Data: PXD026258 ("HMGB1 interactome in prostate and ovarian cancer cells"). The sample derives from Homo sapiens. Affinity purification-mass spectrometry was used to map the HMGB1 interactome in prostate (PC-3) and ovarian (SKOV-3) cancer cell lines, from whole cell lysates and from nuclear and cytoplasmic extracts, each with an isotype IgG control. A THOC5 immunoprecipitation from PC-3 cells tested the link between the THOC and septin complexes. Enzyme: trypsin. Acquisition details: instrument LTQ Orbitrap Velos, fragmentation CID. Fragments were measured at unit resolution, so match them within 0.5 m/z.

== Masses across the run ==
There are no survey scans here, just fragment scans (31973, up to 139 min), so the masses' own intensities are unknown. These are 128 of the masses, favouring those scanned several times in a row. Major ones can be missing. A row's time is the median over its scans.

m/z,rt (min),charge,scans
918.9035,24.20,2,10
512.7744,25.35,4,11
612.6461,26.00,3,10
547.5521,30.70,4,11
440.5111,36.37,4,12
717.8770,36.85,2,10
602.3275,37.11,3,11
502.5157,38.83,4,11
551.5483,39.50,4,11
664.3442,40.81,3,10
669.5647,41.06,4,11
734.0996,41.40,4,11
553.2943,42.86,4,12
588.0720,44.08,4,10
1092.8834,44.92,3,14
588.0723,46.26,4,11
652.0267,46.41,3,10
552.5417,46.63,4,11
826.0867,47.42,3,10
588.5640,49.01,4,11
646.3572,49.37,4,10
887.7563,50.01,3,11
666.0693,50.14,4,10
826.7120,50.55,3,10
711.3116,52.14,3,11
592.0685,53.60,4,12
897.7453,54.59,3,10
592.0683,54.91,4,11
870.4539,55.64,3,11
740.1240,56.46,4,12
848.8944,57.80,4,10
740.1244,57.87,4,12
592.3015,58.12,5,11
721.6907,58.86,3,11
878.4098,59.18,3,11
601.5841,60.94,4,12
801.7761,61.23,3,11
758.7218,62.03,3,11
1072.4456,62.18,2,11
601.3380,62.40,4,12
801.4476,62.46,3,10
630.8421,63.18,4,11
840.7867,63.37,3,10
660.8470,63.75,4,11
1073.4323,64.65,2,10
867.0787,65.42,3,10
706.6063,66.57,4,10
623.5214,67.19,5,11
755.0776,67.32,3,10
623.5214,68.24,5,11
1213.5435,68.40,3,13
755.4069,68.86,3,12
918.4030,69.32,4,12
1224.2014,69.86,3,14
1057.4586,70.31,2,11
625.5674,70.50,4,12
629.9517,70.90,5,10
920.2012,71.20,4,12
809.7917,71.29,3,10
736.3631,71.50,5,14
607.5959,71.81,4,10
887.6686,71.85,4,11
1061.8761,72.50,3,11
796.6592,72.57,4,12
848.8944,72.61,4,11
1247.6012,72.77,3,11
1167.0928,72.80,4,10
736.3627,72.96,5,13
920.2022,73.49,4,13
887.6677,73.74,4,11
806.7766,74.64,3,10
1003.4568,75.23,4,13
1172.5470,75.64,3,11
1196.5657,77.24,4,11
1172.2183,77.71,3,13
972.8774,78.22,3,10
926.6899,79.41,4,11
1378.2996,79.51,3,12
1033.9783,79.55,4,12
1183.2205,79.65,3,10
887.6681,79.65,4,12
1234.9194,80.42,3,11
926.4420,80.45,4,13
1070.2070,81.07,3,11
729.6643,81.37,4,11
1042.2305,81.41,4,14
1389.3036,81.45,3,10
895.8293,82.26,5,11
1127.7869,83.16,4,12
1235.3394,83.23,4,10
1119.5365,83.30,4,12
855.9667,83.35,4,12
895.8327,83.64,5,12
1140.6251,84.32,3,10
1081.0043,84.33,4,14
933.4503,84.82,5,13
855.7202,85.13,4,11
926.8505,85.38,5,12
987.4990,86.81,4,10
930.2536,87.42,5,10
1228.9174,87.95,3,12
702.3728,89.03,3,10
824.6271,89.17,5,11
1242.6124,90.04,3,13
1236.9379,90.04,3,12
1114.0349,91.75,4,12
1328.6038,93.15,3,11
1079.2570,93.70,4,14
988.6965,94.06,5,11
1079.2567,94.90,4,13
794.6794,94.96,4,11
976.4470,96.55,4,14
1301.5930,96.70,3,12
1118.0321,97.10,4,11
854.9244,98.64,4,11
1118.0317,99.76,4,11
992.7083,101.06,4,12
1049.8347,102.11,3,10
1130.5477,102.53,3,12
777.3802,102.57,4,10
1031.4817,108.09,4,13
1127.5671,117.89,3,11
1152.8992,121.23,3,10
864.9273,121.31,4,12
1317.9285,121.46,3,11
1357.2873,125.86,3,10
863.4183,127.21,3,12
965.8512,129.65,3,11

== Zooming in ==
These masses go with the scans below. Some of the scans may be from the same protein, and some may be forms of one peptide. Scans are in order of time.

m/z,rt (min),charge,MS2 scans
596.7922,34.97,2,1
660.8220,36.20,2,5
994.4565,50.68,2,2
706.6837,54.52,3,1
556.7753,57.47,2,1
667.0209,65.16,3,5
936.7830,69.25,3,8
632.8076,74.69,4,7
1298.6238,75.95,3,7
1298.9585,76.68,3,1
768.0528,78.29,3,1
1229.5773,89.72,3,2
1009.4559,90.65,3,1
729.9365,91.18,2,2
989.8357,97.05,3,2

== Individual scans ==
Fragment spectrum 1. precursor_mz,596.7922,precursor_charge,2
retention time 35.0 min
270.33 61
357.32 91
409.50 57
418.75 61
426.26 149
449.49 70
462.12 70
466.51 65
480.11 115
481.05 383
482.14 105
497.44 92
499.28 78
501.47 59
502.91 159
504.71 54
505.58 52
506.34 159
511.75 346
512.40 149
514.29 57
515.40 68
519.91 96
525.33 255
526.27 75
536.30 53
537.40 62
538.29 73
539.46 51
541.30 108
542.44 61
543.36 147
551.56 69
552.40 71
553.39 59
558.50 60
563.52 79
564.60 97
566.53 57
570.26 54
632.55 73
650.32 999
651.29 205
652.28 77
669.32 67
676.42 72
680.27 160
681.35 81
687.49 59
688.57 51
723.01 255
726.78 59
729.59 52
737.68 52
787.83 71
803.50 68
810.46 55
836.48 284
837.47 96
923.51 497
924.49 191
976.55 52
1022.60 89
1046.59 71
Ions assigned: y7+ = 650.32 | y9+ = 923.51 | y10++ = 511.75 | y8+ = 836.48 | b5-H2O+ = 525.33 | y7+ 13C = 651.29 | y9+ 13C = 924.49 | y10-H2O++ = 502.91 | y5+ = 506.34 | b5+ = 543.36 | y8+ 13C = 837.47 | b4+ = 357.32 | y10+ = 1022.60 | b5-H2O+ 13C = 526.27 | b11+ = 1046.59 | a5+ = 515.40 | b3+ = 270.33 | y8++ = 418.75 | b7+ = 687.49
Peptide: GIVSWGSGCAQK
Reliability: 90%

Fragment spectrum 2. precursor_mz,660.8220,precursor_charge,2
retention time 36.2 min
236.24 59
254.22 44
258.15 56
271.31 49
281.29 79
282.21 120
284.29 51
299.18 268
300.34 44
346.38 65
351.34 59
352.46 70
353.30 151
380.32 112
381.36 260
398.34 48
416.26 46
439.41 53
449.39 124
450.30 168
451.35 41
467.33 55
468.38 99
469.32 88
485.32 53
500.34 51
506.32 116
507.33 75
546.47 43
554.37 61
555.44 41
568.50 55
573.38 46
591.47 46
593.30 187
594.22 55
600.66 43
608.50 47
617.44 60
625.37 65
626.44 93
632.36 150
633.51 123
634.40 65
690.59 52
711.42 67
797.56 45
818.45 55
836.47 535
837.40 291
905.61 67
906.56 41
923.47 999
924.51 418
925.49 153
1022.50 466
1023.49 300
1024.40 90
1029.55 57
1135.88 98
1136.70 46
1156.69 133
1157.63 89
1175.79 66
Compared with scan 1, the neutral mass is about 128.06 Da heavier. The peaks in common include scan 1's y5+, y8+, y9+ and y10+. Moved by the same mass: that scan's b3+ to 398.34 (b4+ here), b4+ to 485.32 (b5+ here).
Ions assigned: y9+ = 923.47 | y8+ = 836.47 | y10+ = 1022.50 | y9+ 13C = 924.51 | y10+ 13C = 1023.49 | y8+ 13C = 837.40 | b3+ = 299.18 | b4-NH3+ = 381.36 | y6+ = 593.30 | y7-H2O+ = 632.36 | b12-H2O+ = 1156.69 | y4+ = 449.39 | b3-NH3+ = 282.21 | y5+ = 506.32 | b4-H2O+ = 380.32 | b5-NH3+ = 468.38 | b12-H2O+ 13C = 1157.63 | b3-H2O+ = 281.29 | b7-NH3+ = 711.42 | y3+ = 346.38 | b11-NH3+ = 1029.55 | y2-NH3+ = 258.15 | y8-H2O+ = 818.45 | y11++ = 568.50 | y6+ 13C = 594.22 | b5-H2O+ = 467.33 | b5+ = 485.32 | a3+ = 271.31 | b4+ = 398.34 | b8-H2O+ = 797.56
Peptide: QGIVSWGSGCAQK
Reliability: 90%

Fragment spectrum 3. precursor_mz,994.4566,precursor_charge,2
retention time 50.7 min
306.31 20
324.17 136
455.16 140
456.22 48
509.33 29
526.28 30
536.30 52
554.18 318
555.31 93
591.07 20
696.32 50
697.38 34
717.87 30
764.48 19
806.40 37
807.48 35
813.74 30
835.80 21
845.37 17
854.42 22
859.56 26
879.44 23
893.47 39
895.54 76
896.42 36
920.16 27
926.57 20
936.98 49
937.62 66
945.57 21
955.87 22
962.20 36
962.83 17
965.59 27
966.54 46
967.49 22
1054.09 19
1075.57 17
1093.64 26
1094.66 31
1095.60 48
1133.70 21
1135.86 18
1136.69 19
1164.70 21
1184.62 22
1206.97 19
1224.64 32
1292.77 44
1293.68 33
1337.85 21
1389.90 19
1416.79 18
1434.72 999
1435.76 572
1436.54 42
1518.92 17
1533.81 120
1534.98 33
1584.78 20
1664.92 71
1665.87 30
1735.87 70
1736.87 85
Ions assigned: y12+ = 1434.72 | y12+ 13C = 1435.76 | b5+ = 554.18 | b4+ = 455.16 | b3+ = 324.17 | y13+ = 1533.81 | b5+ 13C = 555.31 | y15+ 13C = 1736.87 | y7+ = 895.54 | y14+ = 1664.92 | y15+ = 1735.87 | b5-H2O+ = 536.30 | y5+ = 696.32 | y16++ = 936.98 | y9+ = 1095.60 | b4+ 13C = 456.22 | y8+ = 966.54 | b12+ = 1292.77 | b8+ = 893.47 | y6-H2O+ = 806.40 | y7+ 13C = 896.42 | b12+ 13C = 1293.68 | y13+ 13C = 1534.98 | y10+ = 1224.64 | y14+ 13C = 1665.87 | a5+ = 526.28 | y12++ = 717.87 | b10+ = 1093.64 | y8+ 13C = 967.49 | b11+ = 1164.70 | y11+ = 1337.85 | b14+ = 1584.78 | b3-H2O+ = 306.31 | b7+ = 764.48 | y12-H2O+ = 1416.79 | b10-H2O+ = 1075.57
Peptide: DHAMVPLEEAAQEYQEK
Reliability: 99%

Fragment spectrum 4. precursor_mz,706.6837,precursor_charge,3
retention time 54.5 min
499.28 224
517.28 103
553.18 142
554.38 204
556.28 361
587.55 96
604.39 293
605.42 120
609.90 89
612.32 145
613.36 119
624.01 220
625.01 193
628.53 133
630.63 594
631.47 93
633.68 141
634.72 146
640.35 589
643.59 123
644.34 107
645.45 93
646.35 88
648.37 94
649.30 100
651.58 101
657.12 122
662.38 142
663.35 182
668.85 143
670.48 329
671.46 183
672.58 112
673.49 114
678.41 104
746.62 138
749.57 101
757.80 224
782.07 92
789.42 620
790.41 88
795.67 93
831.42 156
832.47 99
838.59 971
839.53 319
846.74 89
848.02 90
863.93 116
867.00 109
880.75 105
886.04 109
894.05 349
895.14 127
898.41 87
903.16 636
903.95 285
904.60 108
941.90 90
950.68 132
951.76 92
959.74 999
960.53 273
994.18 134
Ions assigned: y17++ = 959.74 | y15++ = 838.59 | y16++ = 903.16 | y17+++ = 640.35 | y6+ = 604.39 | y11++ = 624.01 | y8+ = 831.42 | b18++ = 994.18 | y6+ 13C = 605.42 | y5+ = 517.28 | y8+ 13C = 832.47
Peptide: SLLEGQEDHYN(deam)NLSASKVL
Reliability: 40%
Close rivals: SLLEGQEDHYNN(deam)LSASKVL [30%]; SLLEGQ(deam)EDHYNNLSASKVL [25%]
The fragments leave the site open.

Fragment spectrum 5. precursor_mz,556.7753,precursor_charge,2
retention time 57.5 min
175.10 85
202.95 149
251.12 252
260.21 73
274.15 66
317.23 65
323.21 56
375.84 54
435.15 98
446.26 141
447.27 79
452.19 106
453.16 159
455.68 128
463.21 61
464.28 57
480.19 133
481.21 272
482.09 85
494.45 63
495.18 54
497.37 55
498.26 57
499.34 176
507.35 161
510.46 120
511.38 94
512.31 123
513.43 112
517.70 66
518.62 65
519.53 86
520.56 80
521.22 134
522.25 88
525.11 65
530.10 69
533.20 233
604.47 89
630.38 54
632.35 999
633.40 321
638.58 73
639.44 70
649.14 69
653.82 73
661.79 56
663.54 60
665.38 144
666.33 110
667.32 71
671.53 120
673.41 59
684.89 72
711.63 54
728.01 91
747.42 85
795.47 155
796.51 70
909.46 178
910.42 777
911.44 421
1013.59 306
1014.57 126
Ions assigned: y5+ = 632.35 | y7+ = 910.42 | y7+ 13C = 911.44 | y5+ 13C = 633.40 | y8+ = 1013.59 | b4+ = 481.21 | y4+ = 533.20 | y8++ = 507.35 | a4+ = 453.16 | y6+ = 795.47 | b2+ = 202.95 | y3+ = 446.26 | y7++ = 455.68 | y8+ 13C = 1014.57 | a2+ = 175.10 | b4+ 13C = 482.09 | y2+ = 260.21 | y6+ 13C = 796.51 | b4-H2O+ = 463.21 | y8-H2O++ = 498.26
Peptide: VCN[+0.9840]YVSWIK
Reliability: 80%

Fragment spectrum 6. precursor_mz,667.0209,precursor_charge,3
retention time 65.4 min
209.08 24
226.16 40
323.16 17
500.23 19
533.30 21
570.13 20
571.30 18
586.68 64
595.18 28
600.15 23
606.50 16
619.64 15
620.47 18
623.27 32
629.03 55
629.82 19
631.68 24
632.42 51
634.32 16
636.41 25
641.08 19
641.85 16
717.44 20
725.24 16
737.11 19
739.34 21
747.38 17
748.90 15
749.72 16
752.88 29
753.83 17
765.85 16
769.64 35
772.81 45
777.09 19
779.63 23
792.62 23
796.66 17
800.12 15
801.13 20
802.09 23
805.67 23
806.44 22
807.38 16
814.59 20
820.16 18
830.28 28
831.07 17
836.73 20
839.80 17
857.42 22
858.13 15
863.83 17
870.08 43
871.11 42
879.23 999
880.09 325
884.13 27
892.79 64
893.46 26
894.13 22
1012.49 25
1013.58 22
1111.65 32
Ions assigned: y15++ = 879.23 | y5+ = 632.42 | b2-NH3+ = 226.16 | y9+ = 1111.65 | y8+ = 1012.49 | y13++ = 802.09 | y4+ = 533.30
Peptide: NKPGVYTKVCNYVSWIK
Reliability: 90%

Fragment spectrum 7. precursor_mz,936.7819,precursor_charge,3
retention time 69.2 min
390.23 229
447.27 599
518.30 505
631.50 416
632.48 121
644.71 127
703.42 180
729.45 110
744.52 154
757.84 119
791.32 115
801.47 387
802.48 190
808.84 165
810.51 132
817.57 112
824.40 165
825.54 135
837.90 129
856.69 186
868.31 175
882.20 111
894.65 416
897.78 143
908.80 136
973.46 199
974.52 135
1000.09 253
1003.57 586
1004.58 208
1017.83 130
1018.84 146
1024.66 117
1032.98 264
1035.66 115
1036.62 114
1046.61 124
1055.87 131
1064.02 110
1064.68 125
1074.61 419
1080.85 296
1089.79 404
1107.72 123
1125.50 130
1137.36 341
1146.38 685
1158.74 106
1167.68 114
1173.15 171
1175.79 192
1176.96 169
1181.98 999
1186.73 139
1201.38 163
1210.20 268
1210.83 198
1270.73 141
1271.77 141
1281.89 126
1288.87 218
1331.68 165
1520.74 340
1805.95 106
Ions assigned: b26++ = 1181.98 | b25++ = 1146.38 | y4+ = 447.27 | y10+ = 1003.57 | y5+ = 518.30 | y11+ = 1074.61 | b20-H2O++ = 894.65 | y6+ = 631.50 | b24++ = 1089.79 | y8+ = 801.47 | b25-H2O++ = 1137.36 | b17+ = 1520.74 | b27++ = 1210.20 | b23++ = 1032.98 | y21++ = 1000.09 | y3+ = 390.23 | y13+ = 1288.87 | b10+ = 973.46 | y12+ = 1175.79 | y8+ 13C = 802.48 | b19++ = 868.31 | y12+ 13C = 1176.96 | y7+ = 744.52 | y13-H2O+ = 1270.73 | y13-H2O+ 13C = 1271.77 | b10+ 13C = 974.52 | b9+ = 810.51 | y28++ = 1281.89 | y24++ = 1107.72 | y6+ 13C = 632.48 | y22++ = 1035.66 | b18++ = 817.57 | y23++ = 1064.02 | b20+ = 1805.95
Peptide: FVSSSSSGAYGGGYGGVLTASDGLLAGNEK
Reliability: 99%

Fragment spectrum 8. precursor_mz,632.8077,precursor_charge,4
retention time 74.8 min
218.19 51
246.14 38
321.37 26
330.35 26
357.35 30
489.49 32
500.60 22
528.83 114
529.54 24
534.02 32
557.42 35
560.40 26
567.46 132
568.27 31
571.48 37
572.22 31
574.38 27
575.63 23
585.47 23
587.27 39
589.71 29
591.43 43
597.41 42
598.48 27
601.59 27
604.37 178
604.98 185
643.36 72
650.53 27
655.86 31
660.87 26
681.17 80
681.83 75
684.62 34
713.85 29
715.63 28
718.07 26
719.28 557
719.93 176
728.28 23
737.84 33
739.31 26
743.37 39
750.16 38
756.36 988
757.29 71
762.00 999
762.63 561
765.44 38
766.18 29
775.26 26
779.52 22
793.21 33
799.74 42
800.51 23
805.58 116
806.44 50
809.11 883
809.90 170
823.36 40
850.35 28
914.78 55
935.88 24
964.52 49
Ions assigned: b21+++ = 762.00 | y19+++ or b20+++ = 719.28 | b6-NH3+ = 567.46 | y2+ = 246.14 | b6-NH3+ 13C = 568.27
Peptide: STANLPEAHGCCWKTEAQNLKAR
Reliability: 40%

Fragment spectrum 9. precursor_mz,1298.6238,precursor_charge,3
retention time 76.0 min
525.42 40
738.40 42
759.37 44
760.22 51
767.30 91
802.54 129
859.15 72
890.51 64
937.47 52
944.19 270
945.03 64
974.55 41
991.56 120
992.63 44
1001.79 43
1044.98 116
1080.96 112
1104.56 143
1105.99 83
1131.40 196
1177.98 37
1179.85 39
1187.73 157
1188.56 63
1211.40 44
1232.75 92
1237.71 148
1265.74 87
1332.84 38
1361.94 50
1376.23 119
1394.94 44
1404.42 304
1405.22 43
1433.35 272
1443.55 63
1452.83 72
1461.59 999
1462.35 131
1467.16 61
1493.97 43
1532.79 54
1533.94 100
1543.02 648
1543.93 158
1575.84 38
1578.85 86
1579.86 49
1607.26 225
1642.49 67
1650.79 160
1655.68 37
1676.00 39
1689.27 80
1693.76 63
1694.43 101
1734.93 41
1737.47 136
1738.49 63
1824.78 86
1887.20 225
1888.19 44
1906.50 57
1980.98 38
Against scan 7, the neutral mass is about 1085.53 Da heavier. Shifted by that mass, divided by the ion's charge: that scan's b25++ to 1689.27 (b35++ here), y4+ to 1532.79 (y13+ here), y8+ to 1887.20 (y17+ here), y21++ to 1543.02 (y30++ here), y23++ to 1607.26 (y32++ here).
Ions assigned: y29++ = 1461.59 | y30++ = 1543.02 | y27++ = 1404.42 | y17++ = 944.19 | y32++ = 1607.26 | y17+ = 1887.20 | y21++ = 1131.40 | y33++ = 1650.79 | y22++ or y36+++ = 1187.73 | y9+ = 1104.56 | y14++ = 802.54 | y8+ = 991.56 | y19++ = 1044.98 | y20++ or b24-H2O++ = 1080.96 | y30-H2O++ = 1533.94 | y10+ = 1232.75 | y13++ = 767.30 | y24++ = 1265.74 | y37++ = 1824.78 | b35++ = 1689.27 | y7+ = 890.51 | y34++ = 1693.76 | y13+ = 1532.79 | y11+ = 1361.94 | y8+ 13C = 992.63 | y6+ = 759.37 | y17+ 13C = 1888.19 | y18++ = 1001.79 | b32-H2O++ = 1493.97 | y12++ = 738.40 | b19+ = 1734.93
Peptide: FVSSSSSGAYGGGYGGVLTASDGLLAGNEKLTMQNLNDR
Reliability: 99%

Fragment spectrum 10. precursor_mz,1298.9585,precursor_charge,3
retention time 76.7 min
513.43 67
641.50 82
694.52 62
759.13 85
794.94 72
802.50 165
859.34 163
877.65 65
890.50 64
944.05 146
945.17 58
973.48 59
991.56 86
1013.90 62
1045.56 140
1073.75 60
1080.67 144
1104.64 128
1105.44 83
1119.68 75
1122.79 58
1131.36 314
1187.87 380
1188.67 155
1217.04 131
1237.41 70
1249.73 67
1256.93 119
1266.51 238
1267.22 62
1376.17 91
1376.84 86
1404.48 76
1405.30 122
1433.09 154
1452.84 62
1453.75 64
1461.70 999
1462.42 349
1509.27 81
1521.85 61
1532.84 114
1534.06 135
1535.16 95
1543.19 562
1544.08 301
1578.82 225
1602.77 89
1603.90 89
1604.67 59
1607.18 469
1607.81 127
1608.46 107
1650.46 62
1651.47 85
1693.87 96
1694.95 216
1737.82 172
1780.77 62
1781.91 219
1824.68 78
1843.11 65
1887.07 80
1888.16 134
Compared with scan 9, the neutral mass is about 1.00 Da heavier. Shared peaks include scan 9's y7+, y8+, y9+, y21++, y29++, y30++ and y32++.
Ions assigned: y29++ = 1461.70 | y30++ = 1543.19 | y32++ = 1607.18 | y22++ or y36+++ = 1187.87 | y21++ = 1131.36 | y24++ = 1266.51 | y31++ = 1578.82 | y35++ or b36-H2O++ = 1737.82 | b24-H2O++ = 1080.67 | y19++ = 1045.56 | y13+ = 1534.06 | y17+ = 1888.16 | y9+ = 1104.64 | y13+ 13C = 1535.16 | y26++ = 1376.17 | y8+ = 991.56 | y9+ 13C = 1105.44 | y7+ = 890.50 | y21-H2O++ = 1122.79
Peptide: FVSSSSSGAYGGGYGGVLTASDGLLAGN(deam)EKLTMQNLNDR
Reliability: 60%

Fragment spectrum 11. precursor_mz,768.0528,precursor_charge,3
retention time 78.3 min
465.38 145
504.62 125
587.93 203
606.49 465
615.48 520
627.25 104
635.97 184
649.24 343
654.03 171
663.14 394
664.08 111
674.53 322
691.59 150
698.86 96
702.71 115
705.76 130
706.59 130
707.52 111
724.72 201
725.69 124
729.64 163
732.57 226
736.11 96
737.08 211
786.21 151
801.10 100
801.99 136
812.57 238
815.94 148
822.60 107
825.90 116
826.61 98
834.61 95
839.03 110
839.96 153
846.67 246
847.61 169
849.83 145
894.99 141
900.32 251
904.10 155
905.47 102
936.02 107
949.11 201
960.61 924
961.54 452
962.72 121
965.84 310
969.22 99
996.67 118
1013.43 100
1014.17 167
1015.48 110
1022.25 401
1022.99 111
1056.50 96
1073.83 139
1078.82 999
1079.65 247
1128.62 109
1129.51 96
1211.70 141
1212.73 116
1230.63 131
Ions assigned: y9+ = 960.61 | y11++ or b12++ = 615.48 | b12-H2O++ or y11-H2O++ = 606.49 | y9+ 13C = 961.54 | y6+ = 674.53 | y14++ = 737.08
Peptide: ATVDMLQAEGGRIAQSAELADR
Reliability: 40%

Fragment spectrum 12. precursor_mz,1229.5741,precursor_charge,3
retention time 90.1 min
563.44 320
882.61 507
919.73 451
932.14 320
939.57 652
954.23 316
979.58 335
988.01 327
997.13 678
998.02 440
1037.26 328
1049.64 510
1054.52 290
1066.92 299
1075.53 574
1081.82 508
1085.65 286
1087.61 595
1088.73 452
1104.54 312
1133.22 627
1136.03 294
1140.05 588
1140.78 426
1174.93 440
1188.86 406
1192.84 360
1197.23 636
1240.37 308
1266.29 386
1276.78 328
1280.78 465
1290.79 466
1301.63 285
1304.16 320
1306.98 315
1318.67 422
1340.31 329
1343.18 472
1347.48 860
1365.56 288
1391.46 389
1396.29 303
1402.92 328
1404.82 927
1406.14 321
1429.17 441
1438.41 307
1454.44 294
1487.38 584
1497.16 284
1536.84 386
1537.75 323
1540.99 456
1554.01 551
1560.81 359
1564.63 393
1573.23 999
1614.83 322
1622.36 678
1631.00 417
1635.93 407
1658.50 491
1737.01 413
Ions assigned: y27++ = 1404.82 | y25++ or b16-H2O+ = 1347.48 | y22++ = 1197.23 | y20++ = 1133.22 | y19++ = 1075.53 | b28++ = 1306.98 | y19-H2O++ or y19-NH3++ = 1066.92 | b16+ = 1365.56 | y11+ = 1301.63
Peptide: ASAGHGTEPAGGGPM[+15.9949]AGDTHCPAEPLAREGTLWEALR
Reliability: 90%

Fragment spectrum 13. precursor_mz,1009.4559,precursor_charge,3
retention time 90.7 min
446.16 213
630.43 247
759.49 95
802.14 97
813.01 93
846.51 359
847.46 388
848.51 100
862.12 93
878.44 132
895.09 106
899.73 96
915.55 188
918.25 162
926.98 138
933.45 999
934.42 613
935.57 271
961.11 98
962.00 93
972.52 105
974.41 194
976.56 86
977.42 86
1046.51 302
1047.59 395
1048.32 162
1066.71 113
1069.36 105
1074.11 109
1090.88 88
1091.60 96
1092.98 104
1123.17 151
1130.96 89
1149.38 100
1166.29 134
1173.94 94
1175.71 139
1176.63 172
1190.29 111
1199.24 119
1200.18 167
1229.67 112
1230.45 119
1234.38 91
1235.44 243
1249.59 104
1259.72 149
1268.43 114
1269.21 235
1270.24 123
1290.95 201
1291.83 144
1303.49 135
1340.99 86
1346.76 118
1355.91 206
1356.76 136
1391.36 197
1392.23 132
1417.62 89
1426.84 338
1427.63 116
Ions assigned: y9+ = 933.45 | y9+ 13C = 934.42 | b18++ = 1047.59 | y15-H2O++ = 847.46 | y8+ = 846.51 | b26++ = 1426.84 | y10+ = 1046.51 | y6+ = 630.43 | y4+ = 446.16 | b24++ = 1355.91 | b23++ = 1290.95 | b25++ = 1391.36 | y9-H2O+ = 915.55 | y11+ = 1175.71 | b21++ = 1199.24 | b24-H2O++ = 1346.76 | y7+ = 759.49 | b15++ = 862.12 | b19++ = 1090.88
Peptide: VDEFPLCGHMVSDEYEQ[+0.9840]LSSEALEAAR
Reliability: 40%

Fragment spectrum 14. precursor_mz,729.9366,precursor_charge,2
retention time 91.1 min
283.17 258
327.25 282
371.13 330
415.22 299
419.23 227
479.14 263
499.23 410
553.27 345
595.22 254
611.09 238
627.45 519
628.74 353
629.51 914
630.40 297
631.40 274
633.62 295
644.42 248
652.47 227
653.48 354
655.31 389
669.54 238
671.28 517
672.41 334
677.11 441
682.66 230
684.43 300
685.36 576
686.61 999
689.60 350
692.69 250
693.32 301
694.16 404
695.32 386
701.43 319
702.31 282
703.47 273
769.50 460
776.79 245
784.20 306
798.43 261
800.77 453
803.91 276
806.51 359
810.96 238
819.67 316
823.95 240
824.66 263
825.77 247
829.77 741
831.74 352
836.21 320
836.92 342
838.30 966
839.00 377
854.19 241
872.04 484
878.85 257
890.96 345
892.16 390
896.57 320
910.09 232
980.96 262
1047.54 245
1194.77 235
Ions assigned: no assignments
Peptide: unassigned

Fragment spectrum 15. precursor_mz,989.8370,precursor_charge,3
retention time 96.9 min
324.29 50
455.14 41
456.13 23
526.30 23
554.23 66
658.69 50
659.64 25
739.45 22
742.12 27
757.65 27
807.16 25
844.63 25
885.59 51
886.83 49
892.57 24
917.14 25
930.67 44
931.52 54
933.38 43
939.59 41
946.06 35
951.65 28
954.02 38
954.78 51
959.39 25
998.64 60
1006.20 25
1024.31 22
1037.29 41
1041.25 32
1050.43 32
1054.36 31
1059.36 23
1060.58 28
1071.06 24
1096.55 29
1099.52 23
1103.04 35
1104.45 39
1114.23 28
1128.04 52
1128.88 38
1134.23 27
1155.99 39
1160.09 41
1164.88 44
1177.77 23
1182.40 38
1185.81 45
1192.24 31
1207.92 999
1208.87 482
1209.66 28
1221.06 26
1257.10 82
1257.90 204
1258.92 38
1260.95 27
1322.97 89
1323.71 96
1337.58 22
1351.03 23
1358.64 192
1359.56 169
Against scan 3, this peptide measures about 979.59 Da heavier. Recurring here: scan 3's b3+, b4+ and b5+. Shifted by that mass, divided by the ion's charge: scan 3's y12++ to 1207.92 (y21++ here).
Ions assigned: y21++ = 1207.92 | y24++ = 1358.64 | y23++ = 1322.97 | y22++ = 1257.10 | b5+ = 554.23 | y9+ = 998.64 | y8+ = 885.59 | b3+ = 324.29 | b4+ = 455.14 | y7+ = 757.65
Peptide: DHAMVPLEEAAQEYQEKLQVALGELR
Reliability: 90%

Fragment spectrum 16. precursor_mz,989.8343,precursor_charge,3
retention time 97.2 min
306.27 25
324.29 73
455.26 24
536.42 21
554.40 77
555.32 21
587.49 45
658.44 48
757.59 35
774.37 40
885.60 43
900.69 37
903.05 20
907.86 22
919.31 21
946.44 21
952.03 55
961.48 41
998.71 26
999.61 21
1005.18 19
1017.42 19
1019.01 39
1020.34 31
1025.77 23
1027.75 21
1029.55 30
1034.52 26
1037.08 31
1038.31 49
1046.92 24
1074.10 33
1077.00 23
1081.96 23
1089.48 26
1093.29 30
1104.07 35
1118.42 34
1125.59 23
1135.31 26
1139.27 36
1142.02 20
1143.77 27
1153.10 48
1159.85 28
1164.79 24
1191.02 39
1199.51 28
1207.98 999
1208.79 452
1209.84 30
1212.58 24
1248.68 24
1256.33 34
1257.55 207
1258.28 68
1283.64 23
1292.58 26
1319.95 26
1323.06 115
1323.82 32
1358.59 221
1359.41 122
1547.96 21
Same precursor as scan 15 and at about the same time. Recurring here: that scan's b5+, y7+, y8+, y9+, y21++, y22++, y23++ and y24++.
Ions assigned: y21++ = 1207.98 | y24++ = 1358.59 | y22++ = 1257.55 | y23++ = 1323.06 | b5+ = 554.40 | b3+ = 324.29 | y18++ = 1038.31 | y6+ = 658.44 | y5+ = 587.49 | y8+ = 885.60 | y7+ = 757.59 | y9+ = 998.71 | b3-H2O+ = 306.27 | b4+ = 455.26 | b11+ = 1164.79 | b5+ 13C = 555.32 | b5-H2O+ = 536.42
Peptide: DHAMVPLEEAAQEYQEKLQVALGELR
Reliability: 99%

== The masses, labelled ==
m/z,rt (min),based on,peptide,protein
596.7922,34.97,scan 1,GIVSWGSGCAQK,"PRSS1 of Bos taurus, a contaminant"
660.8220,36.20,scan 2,QGIVSWGSGCAQK,"PRSS1 of Bos taurus, a contaminant"
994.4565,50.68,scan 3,DHAMVPLEEAAQEYQEK,TRIM21
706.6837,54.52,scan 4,SLLEGQEDHYN(deam)NLSASKVL (site uncertain),KRT19 (or a close relative)
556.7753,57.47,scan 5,VCN[+0.9840]YVSWIK (uncertain),"PRSS1 of Bos taurus, a contaminant, if the peptide is right"
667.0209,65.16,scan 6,NKPGVYTKVCNYVSWIK,"PRSS1 of Bos taurus, a contaminant"
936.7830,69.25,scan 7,FVSSSSSGAYGGGYGGVLTASDGLLAGNEK,KRT19 (or a close relative)
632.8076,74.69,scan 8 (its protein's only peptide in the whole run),STANLPEAHGCCWKTEAQNLKAR (only a guess),"TSGA10IP, if the peptide is right (rests on one peptide)"
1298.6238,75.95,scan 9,FVSSSSSGAYGGGYGGVLTASDGLLAGNEKLTMQNLNDR,KRT19 (or a close relative)
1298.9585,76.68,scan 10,FVSSSSSGAYGGGYGGVLTASDGLLAGN(deam)EKLTMQNLNDR (uncertain),"KRT19 (or a close relative), if the peptide is right"
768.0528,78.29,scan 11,ATVDMLQAEGGRIAQSAELADR (only a guess),"MACF1, if the peptide is right"
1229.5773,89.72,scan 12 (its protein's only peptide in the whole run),ASAGHGTEPAGGGPM[+15.9949]AGDTHCPAEPLAREGTLWEALR,KDM8 (rests on one peptide)
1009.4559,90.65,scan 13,VDEFPLCGHMVSDEYEQ[+0.9840]LSSEALEAAR (only a guess),"RPL10, if the peptide is right"
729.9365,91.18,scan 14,no label,-
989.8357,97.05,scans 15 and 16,DHAMVPLEEAAQEYQEKLQVALGELR,TRIM21

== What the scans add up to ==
- Scans 1, 2 and 6: 3 peptides of Serine protease 1 (PRSS1, P00760, Bos taurus), a common contaminant. These scans cover residues 211-240 of its 246 residues. Scan 5 may belong here too.
- Scans 3, 15 and 16: 2 peptides of E3 ubiquitin-protein ligase TRIM21 (TRIM21, P19474). These scans cover residues 122-147 of its 475 residues.
- Scans 4, 7 and 9: 3 peptides of Keratin, type I cytoskeletal 19 (KRT19, P08727). These scans cover residues 52-90 and 382-400 of its 400 residues. Scan 10 may belong here too.